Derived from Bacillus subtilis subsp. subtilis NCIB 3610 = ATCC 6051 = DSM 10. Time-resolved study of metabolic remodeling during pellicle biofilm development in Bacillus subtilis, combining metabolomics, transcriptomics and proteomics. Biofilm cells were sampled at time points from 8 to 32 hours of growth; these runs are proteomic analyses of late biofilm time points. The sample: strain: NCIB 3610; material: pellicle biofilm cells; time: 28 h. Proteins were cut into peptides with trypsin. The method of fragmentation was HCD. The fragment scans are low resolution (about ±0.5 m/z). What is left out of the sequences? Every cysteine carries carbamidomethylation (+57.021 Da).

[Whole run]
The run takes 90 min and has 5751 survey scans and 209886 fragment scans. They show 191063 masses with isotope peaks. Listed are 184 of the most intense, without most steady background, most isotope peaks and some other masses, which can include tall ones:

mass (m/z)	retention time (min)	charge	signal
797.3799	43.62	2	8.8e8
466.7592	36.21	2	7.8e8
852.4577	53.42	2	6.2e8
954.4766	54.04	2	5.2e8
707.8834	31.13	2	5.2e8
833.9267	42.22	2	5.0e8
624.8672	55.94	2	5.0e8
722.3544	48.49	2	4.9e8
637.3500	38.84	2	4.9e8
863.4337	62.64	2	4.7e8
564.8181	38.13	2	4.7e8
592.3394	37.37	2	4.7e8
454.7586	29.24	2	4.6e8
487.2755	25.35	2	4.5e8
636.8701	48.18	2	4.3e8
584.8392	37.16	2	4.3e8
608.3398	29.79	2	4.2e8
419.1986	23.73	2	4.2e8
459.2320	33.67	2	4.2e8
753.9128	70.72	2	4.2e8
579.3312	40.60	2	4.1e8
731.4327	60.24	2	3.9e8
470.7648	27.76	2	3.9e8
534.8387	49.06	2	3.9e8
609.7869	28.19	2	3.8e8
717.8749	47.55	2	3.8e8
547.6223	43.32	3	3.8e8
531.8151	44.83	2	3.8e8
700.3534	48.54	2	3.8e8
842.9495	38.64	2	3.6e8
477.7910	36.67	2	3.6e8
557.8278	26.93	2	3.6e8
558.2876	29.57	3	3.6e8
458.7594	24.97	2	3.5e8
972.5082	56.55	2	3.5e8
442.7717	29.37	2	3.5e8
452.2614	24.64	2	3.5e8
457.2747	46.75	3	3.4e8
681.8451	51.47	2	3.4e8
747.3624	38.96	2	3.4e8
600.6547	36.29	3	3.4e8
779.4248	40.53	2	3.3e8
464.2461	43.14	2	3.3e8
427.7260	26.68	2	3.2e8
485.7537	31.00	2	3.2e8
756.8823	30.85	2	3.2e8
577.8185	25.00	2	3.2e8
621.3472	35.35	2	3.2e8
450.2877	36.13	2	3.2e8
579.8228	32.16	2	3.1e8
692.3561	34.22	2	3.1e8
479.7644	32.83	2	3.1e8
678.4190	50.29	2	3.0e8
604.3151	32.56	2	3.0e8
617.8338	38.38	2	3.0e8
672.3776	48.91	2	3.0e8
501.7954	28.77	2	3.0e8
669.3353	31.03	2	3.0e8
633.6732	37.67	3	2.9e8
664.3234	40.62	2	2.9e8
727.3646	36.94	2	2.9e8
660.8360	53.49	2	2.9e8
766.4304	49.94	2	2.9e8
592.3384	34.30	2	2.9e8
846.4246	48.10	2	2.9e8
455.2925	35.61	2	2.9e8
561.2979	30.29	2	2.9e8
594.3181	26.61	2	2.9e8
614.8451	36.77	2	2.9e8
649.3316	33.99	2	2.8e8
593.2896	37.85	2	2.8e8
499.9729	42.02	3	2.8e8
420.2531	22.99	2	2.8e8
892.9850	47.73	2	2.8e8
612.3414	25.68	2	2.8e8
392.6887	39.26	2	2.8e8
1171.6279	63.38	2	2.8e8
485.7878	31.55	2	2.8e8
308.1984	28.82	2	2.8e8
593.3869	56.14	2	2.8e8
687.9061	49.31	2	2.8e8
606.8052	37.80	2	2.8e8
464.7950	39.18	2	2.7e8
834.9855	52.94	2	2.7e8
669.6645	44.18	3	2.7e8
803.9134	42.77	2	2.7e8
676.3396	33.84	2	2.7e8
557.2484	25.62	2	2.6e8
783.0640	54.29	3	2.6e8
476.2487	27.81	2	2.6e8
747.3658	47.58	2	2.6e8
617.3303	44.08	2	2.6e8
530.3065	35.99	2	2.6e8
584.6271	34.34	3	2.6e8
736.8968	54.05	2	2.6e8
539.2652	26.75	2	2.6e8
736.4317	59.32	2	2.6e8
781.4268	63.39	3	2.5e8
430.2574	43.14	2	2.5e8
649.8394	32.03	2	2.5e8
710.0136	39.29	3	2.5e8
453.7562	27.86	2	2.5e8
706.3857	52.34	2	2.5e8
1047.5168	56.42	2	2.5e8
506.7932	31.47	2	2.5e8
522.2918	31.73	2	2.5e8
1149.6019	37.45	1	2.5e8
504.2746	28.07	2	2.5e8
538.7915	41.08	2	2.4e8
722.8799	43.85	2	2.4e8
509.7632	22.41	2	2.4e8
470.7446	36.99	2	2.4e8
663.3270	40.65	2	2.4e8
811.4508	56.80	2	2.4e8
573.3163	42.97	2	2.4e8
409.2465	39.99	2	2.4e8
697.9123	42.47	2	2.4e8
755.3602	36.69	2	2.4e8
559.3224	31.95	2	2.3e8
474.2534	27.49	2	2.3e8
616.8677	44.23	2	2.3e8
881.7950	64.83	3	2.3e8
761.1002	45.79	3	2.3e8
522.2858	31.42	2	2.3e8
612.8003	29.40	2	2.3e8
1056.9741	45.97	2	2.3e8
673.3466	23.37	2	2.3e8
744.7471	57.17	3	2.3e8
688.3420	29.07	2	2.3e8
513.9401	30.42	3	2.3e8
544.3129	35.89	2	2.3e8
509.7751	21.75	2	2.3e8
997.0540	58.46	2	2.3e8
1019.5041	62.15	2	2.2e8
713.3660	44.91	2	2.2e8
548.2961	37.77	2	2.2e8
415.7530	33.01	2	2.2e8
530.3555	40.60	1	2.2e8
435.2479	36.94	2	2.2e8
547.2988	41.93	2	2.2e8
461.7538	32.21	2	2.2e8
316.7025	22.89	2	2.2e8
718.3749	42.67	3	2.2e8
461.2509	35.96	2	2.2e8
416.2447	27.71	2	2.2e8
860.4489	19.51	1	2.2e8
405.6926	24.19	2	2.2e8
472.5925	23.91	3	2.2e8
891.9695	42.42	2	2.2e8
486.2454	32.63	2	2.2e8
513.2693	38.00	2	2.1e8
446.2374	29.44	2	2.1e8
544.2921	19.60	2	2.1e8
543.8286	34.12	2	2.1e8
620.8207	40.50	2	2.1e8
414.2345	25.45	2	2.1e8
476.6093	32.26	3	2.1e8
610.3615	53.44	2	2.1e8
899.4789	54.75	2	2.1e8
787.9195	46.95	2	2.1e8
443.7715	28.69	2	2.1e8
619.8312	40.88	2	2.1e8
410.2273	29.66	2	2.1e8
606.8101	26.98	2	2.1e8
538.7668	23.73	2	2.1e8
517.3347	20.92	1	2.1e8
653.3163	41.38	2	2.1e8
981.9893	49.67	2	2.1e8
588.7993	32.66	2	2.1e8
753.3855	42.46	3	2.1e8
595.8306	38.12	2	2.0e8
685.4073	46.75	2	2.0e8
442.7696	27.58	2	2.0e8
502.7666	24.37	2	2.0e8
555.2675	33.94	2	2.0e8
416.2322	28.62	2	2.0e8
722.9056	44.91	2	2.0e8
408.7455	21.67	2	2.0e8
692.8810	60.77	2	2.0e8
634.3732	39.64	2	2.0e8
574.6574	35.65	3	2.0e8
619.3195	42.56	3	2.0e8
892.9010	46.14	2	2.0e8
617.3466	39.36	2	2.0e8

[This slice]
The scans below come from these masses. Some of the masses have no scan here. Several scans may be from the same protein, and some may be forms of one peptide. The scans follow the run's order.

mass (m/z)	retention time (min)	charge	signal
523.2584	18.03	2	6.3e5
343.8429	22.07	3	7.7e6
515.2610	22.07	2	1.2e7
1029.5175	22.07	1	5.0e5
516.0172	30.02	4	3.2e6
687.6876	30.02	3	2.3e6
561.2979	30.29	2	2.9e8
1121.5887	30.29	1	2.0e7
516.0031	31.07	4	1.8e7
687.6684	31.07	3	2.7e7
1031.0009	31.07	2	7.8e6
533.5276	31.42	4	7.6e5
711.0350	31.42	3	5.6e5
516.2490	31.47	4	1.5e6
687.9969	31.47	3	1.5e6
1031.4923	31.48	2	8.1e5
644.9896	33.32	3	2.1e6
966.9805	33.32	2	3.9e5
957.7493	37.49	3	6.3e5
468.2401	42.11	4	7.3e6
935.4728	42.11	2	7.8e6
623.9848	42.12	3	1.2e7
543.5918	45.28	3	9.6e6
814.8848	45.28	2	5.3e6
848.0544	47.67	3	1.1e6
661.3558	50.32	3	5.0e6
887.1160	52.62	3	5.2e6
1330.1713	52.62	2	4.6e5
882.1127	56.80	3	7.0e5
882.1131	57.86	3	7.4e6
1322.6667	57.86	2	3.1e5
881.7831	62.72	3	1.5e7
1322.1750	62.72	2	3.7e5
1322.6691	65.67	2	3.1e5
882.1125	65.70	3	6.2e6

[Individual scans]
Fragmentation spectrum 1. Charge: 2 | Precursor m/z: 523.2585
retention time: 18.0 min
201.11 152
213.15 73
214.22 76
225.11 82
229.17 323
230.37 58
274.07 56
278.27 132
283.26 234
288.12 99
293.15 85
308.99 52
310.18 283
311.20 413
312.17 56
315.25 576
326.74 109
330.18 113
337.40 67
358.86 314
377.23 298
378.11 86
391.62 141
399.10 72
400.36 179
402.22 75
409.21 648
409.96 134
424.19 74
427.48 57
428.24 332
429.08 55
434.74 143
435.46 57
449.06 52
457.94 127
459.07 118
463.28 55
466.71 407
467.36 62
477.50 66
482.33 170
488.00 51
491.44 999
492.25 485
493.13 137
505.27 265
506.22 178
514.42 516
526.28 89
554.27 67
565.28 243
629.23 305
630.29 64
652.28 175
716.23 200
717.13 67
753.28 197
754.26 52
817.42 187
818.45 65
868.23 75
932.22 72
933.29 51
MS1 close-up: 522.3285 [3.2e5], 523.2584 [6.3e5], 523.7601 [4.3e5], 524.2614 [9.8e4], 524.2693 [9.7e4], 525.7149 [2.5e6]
Interpretation: LDTSHGM(ox)IR, probability 0.99
From: Peptide methionine sulfoxide reductase MsrB (msrB, P54155)
Ion assignments:
409.21 y7²⁺
315.25 y5²⁺
514.42 p-H2O²⁺
492.25 y4
466.71 y8²⁺
229.17 b2
358.86 y6²⁺
629.23 y5
716.23 y6
817.42 y7
201.11 a2
493.13 y4 M+1
330.18 b3
288.12 y2
526.28 a5
399.10 b4-H2O
717.13 y6 M+1
554.27 b5
818.45 y7 M+1
630.29 y5 M+1

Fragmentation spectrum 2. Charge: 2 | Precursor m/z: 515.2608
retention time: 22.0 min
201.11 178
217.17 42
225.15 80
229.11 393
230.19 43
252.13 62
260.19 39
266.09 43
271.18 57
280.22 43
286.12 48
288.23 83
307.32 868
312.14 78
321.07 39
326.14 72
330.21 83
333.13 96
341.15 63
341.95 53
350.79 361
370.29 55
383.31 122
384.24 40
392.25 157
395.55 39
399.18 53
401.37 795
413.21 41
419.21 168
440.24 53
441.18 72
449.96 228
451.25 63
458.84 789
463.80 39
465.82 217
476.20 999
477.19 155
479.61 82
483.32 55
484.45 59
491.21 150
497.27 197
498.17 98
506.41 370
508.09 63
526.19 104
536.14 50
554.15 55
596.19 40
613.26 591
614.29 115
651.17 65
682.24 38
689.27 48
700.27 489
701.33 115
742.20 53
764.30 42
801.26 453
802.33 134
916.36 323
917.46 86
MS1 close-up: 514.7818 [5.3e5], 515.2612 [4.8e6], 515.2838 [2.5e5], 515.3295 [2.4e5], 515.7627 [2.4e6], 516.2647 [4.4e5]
Against scan 1, this peptide measures about 16.00 Da lighter. The peaks in common include that scan's b2, b3, b5 and y2. Moved by the same mass, divided by the ion's charge: that scan's y4 to 476.20, y5 to 613.26, y5²⁺ to 307.32, y6 to 700.27, y6²⁺ to 350.79.
Interpretation: LDTSHGMIR, probability 0.99
From: Peptide methionine sulfoxide reductase MsrB (msrB, P54155)
Ion assignments:
476.20 y4
307.32 y5²⁺
401.37 y7²⁺
458.84 y8²⁺
613.26 y5
700.27 y6
801.26 y7
229.11 b2
506.41 p-H2O²⁺
350.79 y6²⁺
916.36 y8
201.11 a2
419.21 y3
392.25 y7-H2O²⁺
477.19 y4 M+1
802.33 y7 M+1
701.33 y6 M+1
614.29 y5 M+1
526.19 a5
917.46 y8 M+1
330.21 b3
288.23 y2
312.14 b3-H2O
271.18 y2-NH3
554.15 b5
742.20 b7
399.18 b4-H2O
536.14 b5-H2O
596.19 y5-NH3
682.24 y6-H2O

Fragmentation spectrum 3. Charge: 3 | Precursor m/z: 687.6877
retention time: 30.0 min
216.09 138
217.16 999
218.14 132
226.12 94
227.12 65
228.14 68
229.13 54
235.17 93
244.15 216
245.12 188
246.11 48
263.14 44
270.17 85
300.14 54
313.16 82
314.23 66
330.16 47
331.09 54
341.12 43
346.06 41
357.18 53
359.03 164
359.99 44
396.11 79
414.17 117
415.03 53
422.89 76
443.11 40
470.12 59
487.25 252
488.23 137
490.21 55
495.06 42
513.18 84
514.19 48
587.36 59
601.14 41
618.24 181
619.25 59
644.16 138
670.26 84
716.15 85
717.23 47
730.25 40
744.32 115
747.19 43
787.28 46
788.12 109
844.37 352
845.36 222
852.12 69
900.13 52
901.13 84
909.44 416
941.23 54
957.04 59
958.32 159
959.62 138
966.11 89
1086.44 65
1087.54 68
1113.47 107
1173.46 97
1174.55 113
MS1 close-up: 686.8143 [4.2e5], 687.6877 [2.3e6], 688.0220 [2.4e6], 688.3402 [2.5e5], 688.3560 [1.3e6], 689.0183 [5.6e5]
Interpretation: MINESTVLSKNPEMPSRK, probability 0.99
From: Uncharacterized protein YxbA (yxbA, P46325)
Ion assignments:
217.16 a2
909.44 y16²⁺
844.37 y7
487.25 y4
845.36 y7 M+1
244.15 y4²⁺
618.24 y5
359.03 b3
958.32 y8
644.16 y11²⁺ or y17³⁺
744.32 y13²⁺
788.12 b14²⁺
1173.46 y10
422.89 y7²⁺
852.12 y15²⁺
619.25 y5 M+1
587.36 y10²⁺
331.09 a3
787.28 y14²⁺
359.99 b3 M+1
341.12 b3-H2O
730.25 y6-NH3

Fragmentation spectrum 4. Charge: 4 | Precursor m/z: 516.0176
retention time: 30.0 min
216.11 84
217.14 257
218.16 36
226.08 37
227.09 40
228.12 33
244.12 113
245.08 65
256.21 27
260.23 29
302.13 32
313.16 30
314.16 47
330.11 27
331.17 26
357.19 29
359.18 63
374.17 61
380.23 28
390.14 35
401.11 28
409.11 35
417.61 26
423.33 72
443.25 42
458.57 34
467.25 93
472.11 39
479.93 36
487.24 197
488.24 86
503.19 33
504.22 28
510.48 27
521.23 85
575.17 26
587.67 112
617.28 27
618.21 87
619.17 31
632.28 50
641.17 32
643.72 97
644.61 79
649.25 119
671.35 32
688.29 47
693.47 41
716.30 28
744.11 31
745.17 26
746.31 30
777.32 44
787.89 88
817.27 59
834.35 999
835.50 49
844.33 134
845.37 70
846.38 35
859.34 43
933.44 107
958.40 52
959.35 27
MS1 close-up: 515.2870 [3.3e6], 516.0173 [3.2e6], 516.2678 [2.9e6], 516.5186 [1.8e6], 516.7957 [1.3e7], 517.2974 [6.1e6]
Same neutral mass as scan 3, at another charge and at about the same time. Recurring here: scan 3's b3, y4, y4²⁺, y5, y7 and y10²⁺.
Interpretation: MINESTVLSKNPEMPSRK, probability 0.99
From: Uncharacterized protein YxbA (yxbA, P46325)
Ion assignments:
217.14 a2
487.24 y4
844.33 y7
649.25 b12-NH3²⁺ or b12-H2O²⁺
244.12 y4²⁺
587.67 y10²⁺
643.72 y11²⁺
787.89 b14²⁺ or y14²⁺
618.21 y5
845.37 y7 M+1
359.18 b3
693.47 y12²⁺
227.09 b2-H2O
390.14 y3
619.17 y5 M+1
575.17 b5

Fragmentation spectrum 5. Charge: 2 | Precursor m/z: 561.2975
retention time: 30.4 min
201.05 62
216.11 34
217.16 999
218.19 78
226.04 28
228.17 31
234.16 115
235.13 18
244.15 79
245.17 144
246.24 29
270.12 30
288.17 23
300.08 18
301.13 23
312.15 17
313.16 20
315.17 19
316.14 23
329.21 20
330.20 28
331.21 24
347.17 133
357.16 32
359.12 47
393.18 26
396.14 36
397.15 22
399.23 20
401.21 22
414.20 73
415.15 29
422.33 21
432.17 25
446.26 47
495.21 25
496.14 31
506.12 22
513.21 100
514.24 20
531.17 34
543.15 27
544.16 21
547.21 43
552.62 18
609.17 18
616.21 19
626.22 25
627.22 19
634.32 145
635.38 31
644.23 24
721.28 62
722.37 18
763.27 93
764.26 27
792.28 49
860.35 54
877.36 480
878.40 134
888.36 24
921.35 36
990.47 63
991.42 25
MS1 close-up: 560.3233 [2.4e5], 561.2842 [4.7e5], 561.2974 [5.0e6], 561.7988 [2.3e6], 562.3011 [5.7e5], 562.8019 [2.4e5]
Interpretation: MINESTVLSK, probability 0.99
From: Uncharacterized protein YxbA (yxbA, P46325)
Ion assignments:
217.16 a2
877.36 y8
634.32 y6
245.17 b2
878.40 y8 M+1
347.17 y3
234.16 y2
763.27 y7
990.47 y9
446.26 y4
359.12 b3
216.11 y2-H2O
635.38 y6 M+1
330.20 y3-NH3
764.26 y7 M+1
991.42 y9 M+1
888.36 b8
329.21 y3-H2O

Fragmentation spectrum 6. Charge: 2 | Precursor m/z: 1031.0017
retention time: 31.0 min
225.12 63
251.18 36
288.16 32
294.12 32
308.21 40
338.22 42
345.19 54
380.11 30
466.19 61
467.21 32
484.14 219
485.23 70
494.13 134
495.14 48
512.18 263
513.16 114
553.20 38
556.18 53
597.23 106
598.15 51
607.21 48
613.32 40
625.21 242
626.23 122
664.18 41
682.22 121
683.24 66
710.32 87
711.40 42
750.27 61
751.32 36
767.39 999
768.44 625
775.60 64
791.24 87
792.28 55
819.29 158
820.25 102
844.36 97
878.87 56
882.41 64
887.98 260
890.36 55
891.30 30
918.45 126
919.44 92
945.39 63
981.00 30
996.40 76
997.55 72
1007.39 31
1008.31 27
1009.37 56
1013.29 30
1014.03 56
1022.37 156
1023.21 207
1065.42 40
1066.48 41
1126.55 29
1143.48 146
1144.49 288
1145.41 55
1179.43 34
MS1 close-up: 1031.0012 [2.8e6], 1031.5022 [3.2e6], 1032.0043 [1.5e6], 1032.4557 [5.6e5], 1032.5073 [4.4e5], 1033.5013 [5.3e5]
Interpretation: TADSHLGHVFNDGPGPNGLR, probability 0.99
From: Peptide methionine sulfoxide reductase MsrB (msrB, P54155)
Ion assignments:
767.39 y8
768.44 y8 M+1
512.18 b5
625.21 b6
484.14 a5
819.29 b8
1143.48 y11
494.13 b5-H2O
918.45 b9
626.23 b6 M+1
682.22 b7
513.16 b5 M+1
597.23 a6
820.25 b8 M+1
844.36 y16²⁺
919.44 b9 M+1
791.24 a8
710.32 y7
996.40 y10
683.24 b7 M+1
882.41 y9
750.27 y8-NH3
890.36 a9
345.19 y3
556.18 y5
607.21 b6-H2O
711.40 y7 M+1
664.18 b7-H2O
613.32 y6
1065.42 b10
751.32 y8-NH3 M+1
1179.43 b11
288.16 y2
1126.55 y11-NH3

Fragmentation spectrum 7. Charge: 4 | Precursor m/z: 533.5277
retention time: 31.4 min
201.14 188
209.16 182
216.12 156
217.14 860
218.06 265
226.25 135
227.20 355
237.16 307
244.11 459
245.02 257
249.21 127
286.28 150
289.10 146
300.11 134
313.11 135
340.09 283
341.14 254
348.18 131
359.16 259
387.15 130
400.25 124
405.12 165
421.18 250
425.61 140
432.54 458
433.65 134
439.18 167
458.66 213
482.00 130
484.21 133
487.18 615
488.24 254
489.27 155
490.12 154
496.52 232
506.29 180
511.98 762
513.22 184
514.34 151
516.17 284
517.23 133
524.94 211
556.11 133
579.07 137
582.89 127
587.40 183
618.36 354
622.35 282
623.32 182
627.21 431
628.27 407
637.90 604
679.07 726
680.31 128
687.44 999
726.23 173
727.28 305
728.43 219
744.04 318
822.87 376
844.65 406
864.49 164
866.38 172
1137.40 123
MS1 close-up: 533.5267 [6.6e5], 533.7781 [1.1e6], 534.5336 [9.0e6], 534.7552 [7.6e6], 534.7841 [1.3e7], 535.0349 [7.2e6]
Compared with scan 4, this peptide measures about 70.04 Da heavier. Shared peaks include scan 4's b3, y4, y4²⁺, y5 and y7. Moved by the same mass, divided by the ion's charge: that scan's y10²⁺ to 622.35, y11²⁺ to 679.07.
Interpretation: MINESTVLSK(but)NPEMPSRK, probability 0.85
From: Uncharacterized protein YxbA (yxbA, P46325)
Ion assignments:
217.14 a2
679.07 y11²⁺
487.18 y4
244.11 y4²⁺
844.65 y7
822.87 b14²⁺ or y14²⁺
227.20 b2-H2O
618.36 y5
622.35 y10²⁺
359.16 b3
587.40 b10²⁺
286.28 y2-NH3

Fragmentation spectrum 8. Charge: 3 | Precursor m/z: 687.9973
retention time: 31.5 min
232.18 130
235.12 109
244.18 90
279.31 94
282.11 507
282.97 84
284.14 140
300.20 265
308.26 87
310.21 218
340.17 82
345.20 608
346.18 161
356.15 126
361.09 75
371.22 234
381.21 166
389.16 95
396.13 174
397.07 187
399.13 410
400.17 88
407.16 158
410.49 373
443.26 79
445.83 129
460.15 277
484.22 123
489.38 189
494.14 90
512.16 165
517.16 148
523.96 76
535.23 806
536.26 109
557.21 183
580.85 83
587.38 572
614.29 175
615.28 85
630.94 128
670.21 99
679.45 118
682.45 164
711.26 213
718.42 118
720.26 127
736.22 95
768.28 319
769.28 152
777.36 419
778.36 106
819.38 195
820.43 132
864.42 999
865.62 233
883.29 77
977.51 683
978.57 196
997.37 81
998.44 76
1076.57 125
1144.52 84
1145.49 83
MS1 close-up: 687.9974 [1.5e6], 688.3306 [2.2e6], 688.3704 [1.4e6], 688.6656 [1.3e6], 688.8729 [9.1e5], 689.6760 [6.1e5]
Relative to scan 6, this peptide measures about 0.98 Da heavier. Shared peaks include that scan's b5, b8 and y3.
Interpretation: TADSHLGHVFNDGPGPN(deam)GLR, probability 0.95
From: Peptide methionine sulfoxide reductase MsrB (msrB, P54155)
Ion assignments:
535.23 b16³⁺
345.20 y3
410.49 b8²⁺
768.28 y8
460.15 y4
711.26 y7
819.38 b8
557.21 y5
614.29 y6
512.16 b5
769.28 y8 M+1
820.43 b8 M+1
356.15 y7²⁺ or b10³⁺
279.31 y5²⁺
494.14 b5-H2O
615.28 y6 M+1
1144.52 y11
997.37 y10
443.26 y4-NH3
883.29 y9

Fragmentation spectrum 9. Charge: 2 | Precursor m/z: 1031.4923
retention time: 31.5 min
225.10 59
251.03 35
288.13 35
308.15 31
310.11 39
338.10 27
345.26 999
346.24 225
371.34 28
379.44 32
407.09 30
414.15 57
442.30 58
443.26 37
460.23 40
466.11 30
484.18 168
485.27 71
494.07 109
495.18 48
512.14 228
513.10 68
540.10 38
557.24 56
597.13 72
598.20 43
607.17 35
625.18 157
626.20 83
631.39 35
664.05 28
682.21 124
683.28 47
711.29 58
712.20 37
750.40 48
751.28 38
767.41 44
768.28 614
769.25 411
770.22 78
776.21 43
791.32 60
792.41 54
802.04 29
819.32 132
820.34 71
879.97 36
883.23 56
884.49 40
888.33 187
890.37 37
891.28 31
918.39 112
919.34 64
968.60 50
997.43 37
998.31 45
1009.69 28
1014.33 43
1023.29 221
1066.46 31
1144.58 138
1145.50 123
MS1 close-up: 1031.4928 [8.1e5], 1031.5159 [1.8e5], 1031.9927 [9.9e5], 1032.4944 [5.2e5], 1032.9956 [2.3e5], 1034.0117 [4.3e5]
Same neutral mass as scan 8, at another charge and at about the same time. Recurring here: that scan's y3, y4, y5, y7, y8, y9, y10 and y11.
Interpretation: TADSHLGHVFNDGPGPN(deam)GLR, probability 0.95
From: Peptide methionine sulfoxide reductase MsrB (msrB, P54155)
Ion assignments:
345.26 y3
768.28 y8
512.14 b5
1023.29 p-NH3²⁺
888.33 y17²⁺ or b18²⁺
484.18 a5
625.18 b6
1144.58 y11
819.32 b8
682.21 b7
1145.50 y11 M+1
918.39 b9
494.07 b5-H2O
626.20 b6 M+1
820.34 b8 M+1
513.10 b5 M+1
919.34 b9 M+1
791.32 a8
711.29 y7
557.24 y5
883.23 y9
750.40 y8-H2O
495.18 b5-H2O M+1
683.28 b7 M+1
460.23 y4
890.37 a9
997.43 y10
607.17 b6-H2O

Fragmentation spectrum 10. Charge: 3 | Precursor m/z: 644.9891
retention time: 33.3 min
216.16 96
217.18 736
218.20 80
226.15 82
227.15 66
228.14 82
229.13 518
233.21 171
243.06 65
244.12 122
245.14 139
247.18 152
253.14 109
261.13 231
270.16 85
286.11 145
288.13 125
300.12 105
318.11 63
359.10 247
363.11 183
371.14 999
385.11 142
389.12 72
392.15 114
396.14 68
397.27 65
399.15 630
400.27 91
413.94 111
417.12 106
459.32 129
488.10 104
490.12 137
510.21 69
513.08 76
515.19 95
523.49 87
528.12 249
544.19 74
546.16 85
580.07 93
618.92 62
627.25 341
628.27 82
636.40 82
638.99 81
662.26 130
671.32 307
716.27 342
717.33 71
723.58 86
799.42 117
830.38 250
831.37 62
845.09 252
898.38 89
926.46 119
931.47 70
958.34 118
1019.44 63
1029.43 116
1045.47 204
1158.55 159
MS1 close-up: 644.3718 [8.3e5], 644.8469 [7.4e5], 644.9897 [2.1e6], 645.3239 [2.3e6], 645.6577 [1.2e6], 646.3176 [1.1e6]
Against scan 3, the neutral mass is about 128.10 Da lighter. Shifted by that mass, divided by the ion's charge: scan 3's y5 to 490.12 (y4 here), y7 to 716.27 (y6 here), y8 to 830.38 (y7 here), y10 to 1045.47 (y9 here), y10²⁺ to 523.49 (y9²⁺ here).
Interpretation: MINESTVLSKNPEMPSR, probability 0.99
From: Uncharacterized protein YxbA (yxbA, P46325)
Ion assignments:
217.18 a2
716.27 y6
671.32 y12-H2O²⁺ or y12-NH3²⁺
845.09 y15²⁺
830.38 y7
359.10 y3 or b3
1045.47 y9
1158.55 y10
490.12 y4
244.12 y2-H2O
958.34 y8
488.10 b4 or b9²⁺
580.07 y10²⁺
523.49 y9²⁺
723.58 y13²⁺
638.99 p-H2O³⁺
717.33 y6 M+1
831.37 y7 M+1

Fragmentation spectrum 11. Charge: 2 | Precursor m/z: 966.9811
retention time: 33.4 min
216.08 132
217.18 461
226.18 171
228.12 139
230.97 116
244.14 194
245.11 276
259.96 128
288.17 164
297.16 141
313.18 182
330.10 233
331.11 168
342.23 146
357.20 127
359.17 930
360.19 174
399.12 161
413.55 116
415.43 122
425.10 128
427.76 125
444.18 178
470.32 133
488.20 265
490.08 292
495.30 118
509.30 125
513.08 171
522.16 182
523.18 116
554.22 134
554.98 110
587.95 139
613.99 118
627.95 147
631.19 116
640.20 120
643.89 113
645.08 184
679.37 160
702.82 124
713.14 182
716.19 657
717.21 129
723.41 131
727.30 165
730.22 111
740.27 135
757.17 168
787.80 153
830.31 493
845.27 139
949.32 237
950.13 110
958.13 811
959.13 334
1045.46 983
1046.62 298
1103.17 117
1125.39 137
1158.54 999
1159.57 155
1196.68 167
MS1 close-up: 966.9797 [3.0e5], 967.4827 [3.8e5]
Same neutral mass as scan 10, in a different charge state and at about the same time. The peaks in common include scan 10's y4, y6, y7, y9, y10 and y13²⁺.
Interpretation: MINESTVLSKNPEMPSR, probability 0.99
From: Uncharacterized protein YxbA (yxbA, P46325)
Ion assignments:
1158.54 y10
1045.46 y9
359.17 y3 or b3
958.13 p-H2O²⁺
716.19 y6
830.31 y7
217.18 a2
1046.62 y9 M+1
490.08 y4
245.11 b2
488.20 b4
244.14 y2-H2O
1159.57 y10 M+1
787.80 y14²⁺ or b14²⁺
342.23 y3-NH3 or b3-NH3
723.41 y13²⁺
717.21 y6 M+1

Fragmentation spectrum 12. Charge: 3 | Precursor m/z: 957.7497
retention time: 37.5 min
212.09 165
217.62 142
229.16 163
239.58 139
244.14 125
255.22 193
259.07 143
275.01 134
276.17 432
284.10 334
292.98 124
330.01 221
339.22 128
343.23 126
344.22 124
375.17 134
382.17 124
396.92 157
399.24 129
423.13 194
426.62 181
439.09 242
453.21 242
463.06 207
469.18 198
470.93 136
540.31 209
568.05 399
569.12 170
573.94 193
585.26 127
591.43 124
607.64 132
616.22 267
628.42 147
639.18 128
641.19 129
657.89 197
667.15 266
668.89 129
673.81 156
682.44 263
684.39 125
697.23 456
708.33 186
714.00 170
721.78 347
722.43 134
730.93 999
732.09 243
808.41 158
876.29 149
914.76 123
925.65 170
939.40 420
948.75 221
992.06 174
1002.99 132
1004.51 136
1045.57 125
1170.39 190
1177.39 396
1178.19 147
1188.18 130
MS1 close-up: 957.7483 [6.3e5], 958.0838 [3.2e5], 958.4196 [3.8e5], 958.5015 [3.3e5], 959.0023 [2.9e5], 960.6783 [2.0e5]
Interpretation: M(ox)QYEVTQNNGTEPPFQNEYWDHK, probability 0.90
From: Peptide methionine sulfoxide reductase MsrB (msrB, P54155)
Ion assignments:
730.93 y11²⁺
697.23 b12-H2O²⁺
276.17 b2
568.05 b4
721.78 y11-H2O²⁺
284.10 y2
667.15 b5
682.44 y10²⁺
439.09 b3
569.12 b4 M+1
259.07 b2-NH3
399.24 y3
585.26 y4

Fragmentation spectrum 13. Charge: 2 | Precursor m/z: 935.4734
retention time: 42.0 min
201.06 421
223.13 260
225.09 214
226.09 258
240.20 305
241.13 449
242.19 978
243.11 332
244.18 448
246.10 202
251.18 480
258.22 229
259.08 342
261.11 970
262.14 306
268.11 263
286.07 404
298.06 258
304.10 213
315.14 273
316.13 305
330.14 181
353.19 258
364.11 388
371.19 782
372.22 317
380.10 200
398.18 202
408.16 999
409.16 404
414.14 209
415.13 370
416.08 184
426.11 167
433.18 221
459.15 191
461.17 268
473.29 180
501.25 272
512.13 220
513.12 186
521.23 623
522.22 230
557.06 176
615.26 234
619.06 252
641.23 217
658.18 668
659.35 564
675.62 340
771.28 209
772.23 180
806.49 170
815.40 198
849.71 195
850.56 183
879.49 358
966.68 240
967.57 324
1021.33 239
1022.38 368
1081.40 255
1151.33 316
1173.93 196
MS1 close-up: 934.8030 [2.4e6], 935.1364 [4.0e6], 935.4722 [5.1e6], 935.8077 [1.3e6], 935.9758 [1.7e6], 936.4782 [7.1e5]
Interpretation: LKEEGYESYLHLFNK, probability 0.99
From: Peptide methionine sulfoxide reductase MsrB (msrB, P54155)
Ion assignments:
408.16 y3
242.19 b2
261.11 y2
371.19 b3
658.18 y5
521.23 y4
353.19 b3-H2O
1081.40 b9-H2O
522.22 y4 M+1
641.23 y5-NH3
225.09 b2-NH3
771.28 y6

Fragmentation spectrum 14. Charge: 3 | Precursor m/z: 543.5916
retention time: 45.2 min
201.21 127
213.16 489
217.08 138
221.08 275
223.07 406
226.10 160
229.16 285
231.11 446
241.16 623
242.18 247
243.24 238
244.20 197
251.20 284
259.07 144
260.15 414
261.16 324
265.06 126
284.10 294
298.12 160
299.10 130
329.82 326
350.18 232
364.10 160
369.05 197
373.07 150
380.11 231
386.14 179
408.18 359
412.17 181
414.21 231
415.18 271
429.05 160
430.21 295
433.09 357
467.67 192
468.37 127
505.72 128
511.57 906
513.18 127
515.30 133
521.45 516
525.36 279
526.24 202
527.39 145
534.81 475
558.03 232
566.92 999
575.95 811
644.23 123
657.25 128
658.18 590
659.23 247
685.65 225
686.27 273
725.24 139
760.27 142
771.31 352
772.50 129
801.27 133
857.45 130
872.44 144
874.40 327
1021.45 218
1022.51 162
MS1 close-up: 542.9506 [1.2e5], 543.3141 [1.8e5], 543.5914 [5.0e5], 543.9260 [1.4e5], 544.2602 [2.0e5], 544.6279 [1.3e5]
Relative to scan 13, the neutral mass is about 241.18 Da lighter. Shared peaks include that scan's y3, y4, y5 and y6.
Interpretation: EEGYESYLHLFNK, probability 0.99
From: Peptide methionine sulfoxide reductase MsrB (msrB, P54155)
Ion assignments:
511.57 y8²⁺
575.95 y9²⁺
658.18 y5
521.45 y4
231.11 a2
408.18 y3
771.31 y6
329.82 y5²⁺
686.27 y11²⁺
659.23 y5 M+1
1021.45 y8
467.67 y7²⁺
386.14 y6²⁺
1022.51 y8 M+1
298.12 b3-H2O
259.07 b2
772.50 y6 M+1
657.25 y10²⁺

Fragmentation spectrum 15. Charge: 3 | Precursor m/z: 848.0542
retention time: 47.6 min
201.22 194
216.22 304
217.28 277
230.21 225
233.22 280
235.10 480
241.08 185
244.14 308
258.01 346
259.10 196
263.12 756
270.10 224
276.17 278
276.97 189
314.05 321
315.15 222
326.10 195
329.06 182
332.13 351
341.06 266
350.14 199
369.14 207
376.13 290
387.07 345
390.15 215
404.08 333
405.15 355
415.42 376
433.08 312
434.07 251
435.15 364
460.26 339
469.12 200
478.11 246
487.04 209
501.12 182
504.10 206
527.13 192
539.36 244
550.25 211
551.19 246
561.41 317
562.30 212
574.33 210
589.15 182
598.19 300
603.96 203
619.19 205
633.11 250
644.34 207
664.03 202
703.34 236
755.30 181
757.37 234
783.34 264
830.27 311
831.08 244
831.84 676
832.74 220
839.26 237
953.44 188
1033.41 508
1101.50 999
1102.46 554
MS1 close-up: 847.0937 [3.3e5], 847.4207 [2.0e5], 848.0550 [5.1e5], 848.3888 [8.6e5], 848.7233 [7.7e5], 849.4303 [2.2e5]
Interpretation: FDSQCGWPSFTKPIEEEVEEK, probability 0.99
From: Peptide methionine sulfoxide reductase MsrB (msrB, P54155)
Ion assignments:
1101.50 y9
263.12 b2
831.84 y14²⁺
1102.46 y9 M+1
1033.41 y17²⁺
235.10 a2
405.15 y3
332.13 b3-H2O
460.26 b4-H2O
276.17 y2
783.34 y13²⁺
633.11 y5
478.11 b4
504.10 y4
350.14 b3
953.44 y16²⁺

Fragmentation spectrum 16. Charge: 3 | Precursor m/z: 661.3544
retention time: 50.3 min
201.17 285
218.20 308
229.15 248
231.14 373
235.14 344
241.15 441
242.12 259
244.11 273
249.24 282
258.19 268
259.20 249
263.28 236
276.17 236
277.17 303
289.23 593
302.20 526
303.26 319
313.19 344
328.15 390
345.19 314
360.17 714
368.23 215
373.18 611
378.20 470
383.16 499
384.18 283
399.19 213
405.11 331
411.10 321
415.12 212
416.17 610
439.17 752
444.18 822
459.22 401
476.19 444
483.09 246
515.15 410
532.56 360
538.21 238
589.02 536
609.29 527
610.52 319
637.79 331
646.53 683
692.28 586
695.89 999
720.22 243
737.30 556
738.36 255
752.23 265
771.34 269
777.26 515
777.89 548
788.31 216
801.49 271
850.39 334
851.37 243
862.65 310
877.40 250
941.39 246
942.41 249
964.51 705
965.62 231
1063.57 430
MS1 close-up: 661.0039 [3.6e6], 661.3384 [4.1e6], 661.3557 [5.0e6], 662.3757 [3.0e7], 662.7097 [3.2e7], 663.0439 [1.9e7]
Interpretation: EEGLYVDIVSGKPLFTSK, probability 0.99
From: Peptide methionine sulfoxide reductase MsrB (msrB, P54155)
Ion assignments:
695.89 y13²⁺
964.51 y9
646.53 y12²⁺
692.28 y6
777.89 y14²⁺
589.02 y11²⁺
1063.57 y10
231.14 a2
532.56 y10²⁺
862.65 y16²⁺
877.40 y8
483.09 y9²⁺
965.62 y9 M+1
788.31 b7-H2O

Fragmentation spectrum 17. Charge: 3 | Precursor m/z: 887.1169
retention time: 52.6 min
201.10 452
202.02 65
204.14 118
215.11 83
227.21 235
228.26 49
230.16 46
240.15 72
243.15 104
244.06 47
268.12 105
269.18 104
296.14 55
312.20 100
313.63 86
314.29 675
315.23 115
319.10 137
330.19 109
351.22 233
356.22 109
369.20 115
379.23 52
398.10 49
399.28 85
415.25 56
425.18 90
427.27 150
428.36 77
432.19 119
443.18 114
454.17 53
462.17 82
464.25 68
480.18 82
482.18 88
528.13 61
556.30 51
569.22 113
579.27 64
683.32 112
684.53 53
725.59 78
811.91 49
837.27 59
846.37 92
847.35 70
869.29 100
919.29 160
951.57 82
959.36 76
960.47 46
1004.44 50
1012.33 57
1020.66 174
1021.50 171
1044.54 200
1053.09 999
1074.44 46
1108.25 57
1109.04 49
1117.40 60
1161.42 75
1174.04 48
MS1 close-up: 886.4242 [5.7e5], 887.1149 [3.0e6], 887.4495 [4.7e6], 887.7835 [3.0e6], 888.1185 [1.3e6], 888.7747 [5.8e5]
Interpretation: SIIIEPGITLNEM(ox)ASDIYNHIDGK, probability 0.99
From: Uncharacterized protein YxbA (yxbA, P46325)
Ion assignments:
314.29 b3
201.10 b2
919.29 y16²⁺
427.27 b4
319.10 y3
432.19 y4
204.14 y2
569.22 y5
683.32 y6
846.37 y7
399.28 a4
480.18 y8²⁺
959.36 y8
1161.42 y10
415.25 y4-NH3
296.14 b3-H2O
556.30 b5
1004.44 y18²⁺
811.91 y14²⁺
1174.04 y21²⁺
960.47 y8 M+1
1074.44 y9

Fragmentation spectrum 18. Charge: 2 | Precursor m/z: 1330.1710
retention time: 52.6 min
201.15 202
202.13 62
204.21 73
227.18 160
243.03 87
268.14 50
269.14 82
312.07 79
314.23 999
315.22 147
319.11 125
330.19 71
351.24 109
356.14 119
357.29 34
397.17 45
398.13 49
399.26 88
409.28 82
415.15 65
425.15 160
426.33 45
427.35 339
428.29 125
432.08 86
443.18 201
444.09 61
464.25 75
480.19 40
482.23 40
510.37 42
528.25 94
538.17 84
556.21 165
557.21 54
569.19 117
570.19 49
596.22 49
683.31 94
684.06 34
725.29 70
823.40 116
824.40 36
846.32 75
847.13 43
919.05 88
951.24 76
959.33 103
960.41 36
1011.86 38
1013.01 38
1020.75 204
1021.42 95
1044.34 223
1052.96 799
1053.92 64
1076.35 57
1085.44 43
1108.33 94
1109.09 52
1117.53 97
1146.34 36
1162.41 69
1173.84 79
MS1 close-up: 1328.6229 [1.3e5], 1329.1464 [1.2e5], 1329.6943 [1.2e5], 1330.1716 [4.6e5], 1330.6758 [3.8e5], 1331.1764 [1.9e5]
Same neutral mass as scan 17, at another charge and at about the same time. Shared peaks include that scan's y2, y3, y4, y5, y6, y7, y8 and y16²⁺.
Interpretation: SIIIEPGITLNEM(ox)ASDIYNHIDGK, probability 0.99
From: Uncharacterized protein YxbA (yxbA, P46325)
Ion assignments:
314.23 b3
1052.96 y19²⁺
427.35 b4
201.15 b2
556.21 b5
428.29 b4 M+1
319.11 y3
569.19 y5
823.40 b8
959.33 y8
683.31 y6
528.25 a5
919.05 y16²⁺
399.26 a4
432.08 y4
538.17 b5-H2O
409.28 b4-H2O
846.32 y7
204.21 y2
415.15 y4-NH3
557.21 b5 M+1
570.19 y5 M+1
847.13 y7 M+1
824.40 b8 M+1
960.41 y8 M+1

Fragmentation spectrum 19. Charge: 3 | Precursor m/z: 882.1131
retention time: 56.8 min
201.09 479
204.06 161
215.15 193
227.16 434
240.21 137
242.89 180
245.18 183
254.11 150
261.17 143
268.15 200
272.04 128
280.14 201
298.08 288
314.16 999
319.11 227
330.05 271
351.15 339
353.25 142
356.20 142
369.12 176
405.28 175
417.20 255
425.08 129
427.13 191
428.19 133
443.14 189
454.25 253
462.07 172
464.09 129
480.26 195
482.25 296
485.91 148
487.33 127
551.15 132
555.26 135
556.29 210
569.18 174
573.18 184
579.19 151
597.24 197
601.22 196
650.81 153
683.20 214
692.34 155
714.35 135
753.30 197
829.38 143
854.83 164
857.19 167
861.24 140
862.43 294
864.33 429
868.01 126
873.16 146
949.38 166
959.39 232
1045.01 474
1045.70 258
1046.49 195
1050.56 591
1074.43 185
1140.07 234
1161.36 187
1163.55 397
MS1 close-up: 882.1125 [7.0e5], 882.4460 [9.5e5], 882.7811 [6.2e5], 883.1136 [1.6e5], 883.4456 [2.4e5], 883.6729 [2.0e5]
Compared with scan 18, this peptide measures about 15.01 Da lighter. Shared peaks include that scan's b2, b3, b5, y2, y3, y5, y6 and y8. Moved by the same mass, divided by the ion's charge: that scan's y19²⁺ to 1045.01.
Interpretation: SIIIEPGITLN(deam)EMASDIYNHIDGK, probability 0.85
From: Uncharacterized protein YxbA (yxbA, P46325)
Ion assignments:
314.16 b3
201.09 b2
1045.01 y19²⁺
1163.55 b21²⁺
959.39 y8
319.11 y3
683.20 y6
556.29 b5
480.26 y8²⁺
1074.43 y9
569.18 y5
204.06 y2
692.34 b7-H2O
829.38 y7-NH3

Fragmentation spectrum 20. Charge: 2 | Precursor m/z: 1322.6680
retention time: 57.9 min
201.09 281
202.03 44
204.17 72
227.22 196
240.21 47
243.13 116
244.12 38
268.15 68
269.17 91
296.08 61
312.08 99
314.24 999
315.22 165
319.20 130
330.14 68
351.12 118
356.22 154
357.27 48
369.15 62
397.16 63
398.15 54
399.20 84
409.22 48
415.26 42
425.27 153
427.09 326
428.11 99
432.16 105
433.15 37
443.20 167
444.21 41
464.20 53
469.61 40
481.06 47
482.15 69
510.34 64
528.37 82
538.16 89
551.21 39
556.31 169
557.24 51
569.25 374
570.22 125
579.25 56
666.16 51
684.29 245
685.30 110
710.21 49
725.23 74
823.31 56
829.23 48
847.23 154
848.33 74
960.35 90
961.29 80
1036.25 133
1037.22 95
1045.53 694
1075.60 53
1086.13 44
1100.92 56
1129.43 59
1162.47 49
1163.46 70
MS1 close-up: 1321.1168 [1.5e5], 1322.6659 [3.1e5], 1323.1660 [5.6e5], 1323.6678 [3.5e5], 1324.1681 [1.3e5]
Same neutral mass as scan 19, in a different charge state. A modification may sit on another residue here, which would move the fragments between the two sites. Shared peaks include scan 19's b2, b3, b5, y2, y3 and y5.
Interpretation: SIIIEPGITLNEMASDIYN(deam)HIDGK, probability 0.98
From: Uncharacterized protein YxbA (yxbA, P46325)
Ion assignments:
314.24 b3
569.25 y5
427.09 b4
201.09 b2
684.29 y6
556.31 b5
847.23 y7
319.20 y3
570.22 y5 M+1
685.30 y6 M+1
432.16 y4
428.11 b4 M+1
960.35 y8
538.16 b5-H2O
399.20 a4
528.37 a5
848.33 y7 M+1
204.17 y2
296.08 b3-H2O
823.31 b8
1075.60 y9
557.24 b5 M+1
710.21 b7
1162.47 y10
409.22 b4-H2O
415.26 y4-NH3
551.21 y5-H2O
433.15 y4 M+1

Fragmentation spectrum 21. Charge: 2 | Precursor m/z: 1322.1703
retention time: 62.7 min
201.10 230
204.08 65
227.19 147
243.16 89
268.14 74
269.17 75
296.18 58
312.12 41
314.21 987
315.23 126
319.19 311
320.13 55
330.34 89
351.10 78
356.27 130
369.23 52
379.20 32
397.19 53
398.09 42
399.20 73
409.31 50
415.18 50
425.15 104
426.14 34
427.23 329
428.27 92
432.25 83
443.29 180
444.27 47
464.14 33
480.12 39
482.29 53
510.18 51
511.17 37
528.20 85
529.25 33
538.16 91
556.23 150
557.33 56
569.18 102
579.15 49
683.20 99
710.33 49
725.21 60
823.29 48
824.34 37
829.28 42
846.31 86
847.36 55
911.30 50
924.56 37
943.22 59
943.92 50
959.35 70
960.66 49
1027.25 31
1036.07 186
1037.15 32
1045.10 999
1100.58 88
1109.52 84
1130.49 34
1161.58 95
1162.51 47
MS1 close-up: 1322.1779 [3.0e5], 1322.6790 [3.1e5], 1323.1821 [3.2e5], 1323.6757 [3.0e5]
Against scan 19, the neutral mass is about 0.99 Da lighter. Recurring here: scan 19's b2, b3, b5, y2, y3, y5, y6 and y8.
Interpretation: SIIIEPGITLNEMASDIYNHIDGK, probability 0.99
From: Uncharacterized protein YxbA (yxbA, P46325)
Ion assignments:
314.21 b3
427.23 b4
319.19 y3
201.10 b2
556.23 b5
569.18 y5
683.20 y6
1161.58 y10
428.27 b4 M+1
538.16 b5-H2O
846.31 y7
528.20 a5
1109.52 y20²⁺
432.25 y4
399.20 a4
959.35 y8
204.08 y2
296.18 b3-H2O
557.33 b5 M+1
847.36 y7 M+1
415.18 y4-NH3
409.31 b4-H2O
710.33 b7
823.29 b8
1162.51 y10 M+1
829.28 y7-NH3
924.56 b9

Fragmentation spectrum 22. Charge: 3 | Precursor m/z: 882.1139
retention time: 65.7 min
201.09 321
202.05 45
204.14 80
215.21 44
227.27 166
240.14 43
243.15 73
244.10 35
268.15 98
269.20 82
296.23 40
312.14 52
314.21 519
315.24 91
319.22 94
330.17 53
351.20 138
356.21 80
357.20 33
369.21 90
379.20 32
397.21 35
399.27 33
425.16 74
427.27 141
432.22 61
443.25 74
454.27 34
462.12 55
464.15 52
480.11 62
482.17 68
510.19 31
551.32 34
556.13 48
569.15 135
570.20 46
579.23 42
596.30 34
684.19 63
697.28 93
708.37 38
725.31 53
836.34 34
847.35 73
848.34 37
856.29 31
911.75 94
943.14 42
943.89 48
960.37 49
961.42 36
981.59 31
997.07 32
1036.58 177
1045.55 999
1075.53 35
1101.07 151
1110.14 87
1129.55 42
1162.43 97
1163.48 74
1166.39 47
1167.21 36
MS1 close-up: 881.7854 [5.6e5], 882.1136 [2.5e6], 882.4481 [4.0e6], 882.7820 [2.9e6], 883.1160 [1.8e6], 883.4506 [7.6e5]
Same neutral mass as scan 20, at another charge, but 8 min later. The peaks in common include scan 20's y2, y3, y4, y5, y7, y8, y9 and y10.
Interpretation: SIIIEPGITLNEMASDIYN(deam)HIDGK, probability 0.98
From: Uncharacterized protein YxbA (yxbA, P46325)
Ion assignments:
314.21 b3
201.09 b2
427.27 b4
569.15 y5
1162.43 y10
911.75 y16²⁺
319.22 y3
697.28 y19³⁺ or b13-H2O²⁺
204.14 y2
847.35 y7
432.22 y4
960.37 y8
570.20 y5 M+1
296.23 b3-H2O
848.34 y7 M+1
961.42 y8 M+1
1075.53 y9
551.32 y5-H2O
399.27 a4

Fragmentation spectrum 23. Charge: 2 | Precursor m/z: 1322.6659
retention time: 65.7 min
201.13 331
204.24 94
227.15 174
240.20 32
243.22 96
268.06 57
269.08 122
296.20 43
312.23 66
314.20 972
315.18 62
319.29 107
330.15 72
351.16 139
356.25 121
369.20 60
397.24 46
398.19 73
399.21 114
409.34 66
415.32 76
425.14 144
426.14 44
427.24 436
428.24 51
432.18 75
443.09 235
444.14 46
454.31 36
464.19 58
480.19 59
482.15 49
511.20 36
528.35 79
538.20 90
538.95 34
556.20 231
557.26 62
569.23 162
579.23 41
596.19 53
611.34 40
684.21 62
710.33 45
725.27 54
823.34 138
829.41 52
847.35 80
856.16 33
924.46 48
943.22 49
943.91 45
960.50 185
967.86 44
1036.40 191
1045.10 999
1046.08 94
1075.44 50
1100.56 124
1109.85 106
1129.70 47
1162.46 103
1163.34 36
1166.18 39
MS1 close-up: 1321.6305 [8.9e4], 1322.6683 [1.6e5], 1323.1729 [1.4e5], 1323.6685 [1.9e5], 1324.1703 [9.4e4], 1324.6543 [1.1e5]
The same neutral mass as scan 19, in a different charge state, but 9 min later. A modification may sit on another residue here, which would move the fragments between the two sites. Recurring here: scan 19's b2, b3, b5, y2, y3, y5 and y19²⁺.
Interpretation: SIIIEPGITLNEMASDIYN(deam)HIDGK, probability 0.99
From: Uncharacterized protein YxbA (yxbA, P46325)
Ion assignments:
1045.10 y19²⁺
314.20 b3
427.24 b4
201.13 b2
556.20 b5
960.50 y8
569.23 y5
823.34 b8
1100.56 y20-H2O²⁺
399.21 a4
319.29 y3
1162.46 y10
204.24 y2
538.20 b5-H2O
847.35 y7
528.35 a5
432.18 y4
409.34 b4-H2O
557.26 b5 M+1
684.21 y6
829.41 y7-H2O
428.24 b4 M+1
1075.44 y9
924.46 b9
710.33 b7
296.20 b3-H2O
1166.18 y21²⁺
1163.34 y10 M+1

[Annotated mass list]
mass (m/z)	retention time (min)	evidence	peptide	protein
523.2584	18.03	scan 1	LDTSHGM(ox)IR	msrB
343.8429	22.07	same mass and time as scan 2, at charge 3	LDTSHGMIR	msrB
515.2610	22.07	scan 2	LDTSHGMIR	msrB
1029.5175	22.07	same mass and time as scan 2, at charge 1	LDTSHGMIR	msrB
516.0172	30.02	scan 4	MINESTVLSKNPEMPSRK	yxbA
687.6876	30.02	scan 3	MINESTVLSKNPEMPSRK	yxbA
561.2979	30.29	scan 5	MINESTVLSK	yxbA
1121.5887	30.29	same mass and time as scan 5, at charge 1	MINESTVLSK	yxbA
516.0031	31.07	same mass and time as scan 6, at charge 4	TADSHLGHVFNDGPGPNGLR	msrB
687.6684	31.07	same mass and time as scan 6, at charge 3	TADSHLGHVFNDGPGPNGLR	msrB
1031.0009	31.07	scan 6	TADSHLGHVFNDGPGPNGLR	msrB
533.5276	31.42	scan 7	MINESTVLSK(but)NPEMPSRK	yxbA
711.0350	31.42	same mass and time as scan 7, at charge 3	MINESTVLSK(but)NPEMPSRK	yxbA
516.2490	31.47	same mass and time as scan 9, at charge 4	TADSHLGHVFNDGPGPN(deam)GLR	msrB
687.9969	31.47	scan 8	TADSHLGHVFNDGPGPN(deam)GLR	msrB
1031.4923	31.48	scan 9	TADSHLGHVFNDGPGPN(deam)GLR	msrB
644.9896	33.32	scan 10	MINESTVLSKNPEMPSR	yxbA
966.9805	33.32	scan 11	MINESTVLSKNPEMPSR	yxbA
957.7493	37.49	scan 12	M(ox)QYEVTQNNGTEPPFQNEYWDHK	msrB
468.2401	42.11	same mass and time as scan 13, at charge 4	LKEEGYESYLHLFNK	msrB
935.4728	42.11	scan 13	LKEEGYESYLHLFNK	msrB
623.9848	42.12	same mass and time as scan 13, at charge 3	LKEEGYESYLHLFNK	msrB
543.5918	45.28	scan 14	EEGYESYLHLFNK	msrB
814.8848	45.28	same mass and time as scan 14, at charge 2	EEGYESYLHLFNK	msrB
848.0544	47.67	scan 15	FDSQCGWPSFTKPIEEEVEEK	msrB
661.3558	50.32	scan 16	EEGLYVDIVSGKPLFTSK	msrB
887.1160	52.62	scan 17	SIIIEPGITLNEM(ox)ASDIYNHIDGK	yxbA
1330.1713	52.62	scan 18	SIIIEPGITLNEM(ox)ASDIYNHIDGK	yxbA
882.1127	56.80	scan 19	SIIIEPGITLN(deam)EMASDIYNHIDGK	yxbA
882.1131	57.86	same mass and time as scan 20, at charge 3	SIIIEPGITLNEMASDIYN(deam)HIDGK	yxbA
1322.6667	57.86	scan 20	SIIIEPGITLNEMASDIYN(deam)HIDGK	yxbA
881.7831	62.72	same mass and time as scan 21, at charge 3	SIIIEPGITLNEMASDIYNHIDGK	yxbA
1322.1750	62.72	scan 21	SIIIEPGITLNEMASDIYNHIDGK	yxbA
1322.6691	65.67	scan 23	SIIIEPGITLNEMASDIYN(deam)HIDGK	yxbA
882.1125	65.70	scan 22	SIIIEPGITLNEMASDIYN(deam)HIDGK	yxbA

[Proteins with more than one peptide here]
- Scans 1, 2, 6, 8, 9, 12, 13, 14, 15 and 16: 7 peptides of Peptide methionine sulfoxide reductase MsrB (msrB, P54155). These scans cover residues 15-55, 58-87, 94-113 and 129-143 of its 143 residues.
- Scans 3, 4, 5, 7, 10, 11, 17, 18, 19, 20, 21, 22 and 23: 4 peptides of Uncharacterized protein YxbA (yxbA, P46325). These scans cover residues 1-18 and 22-45 of its 89 residues.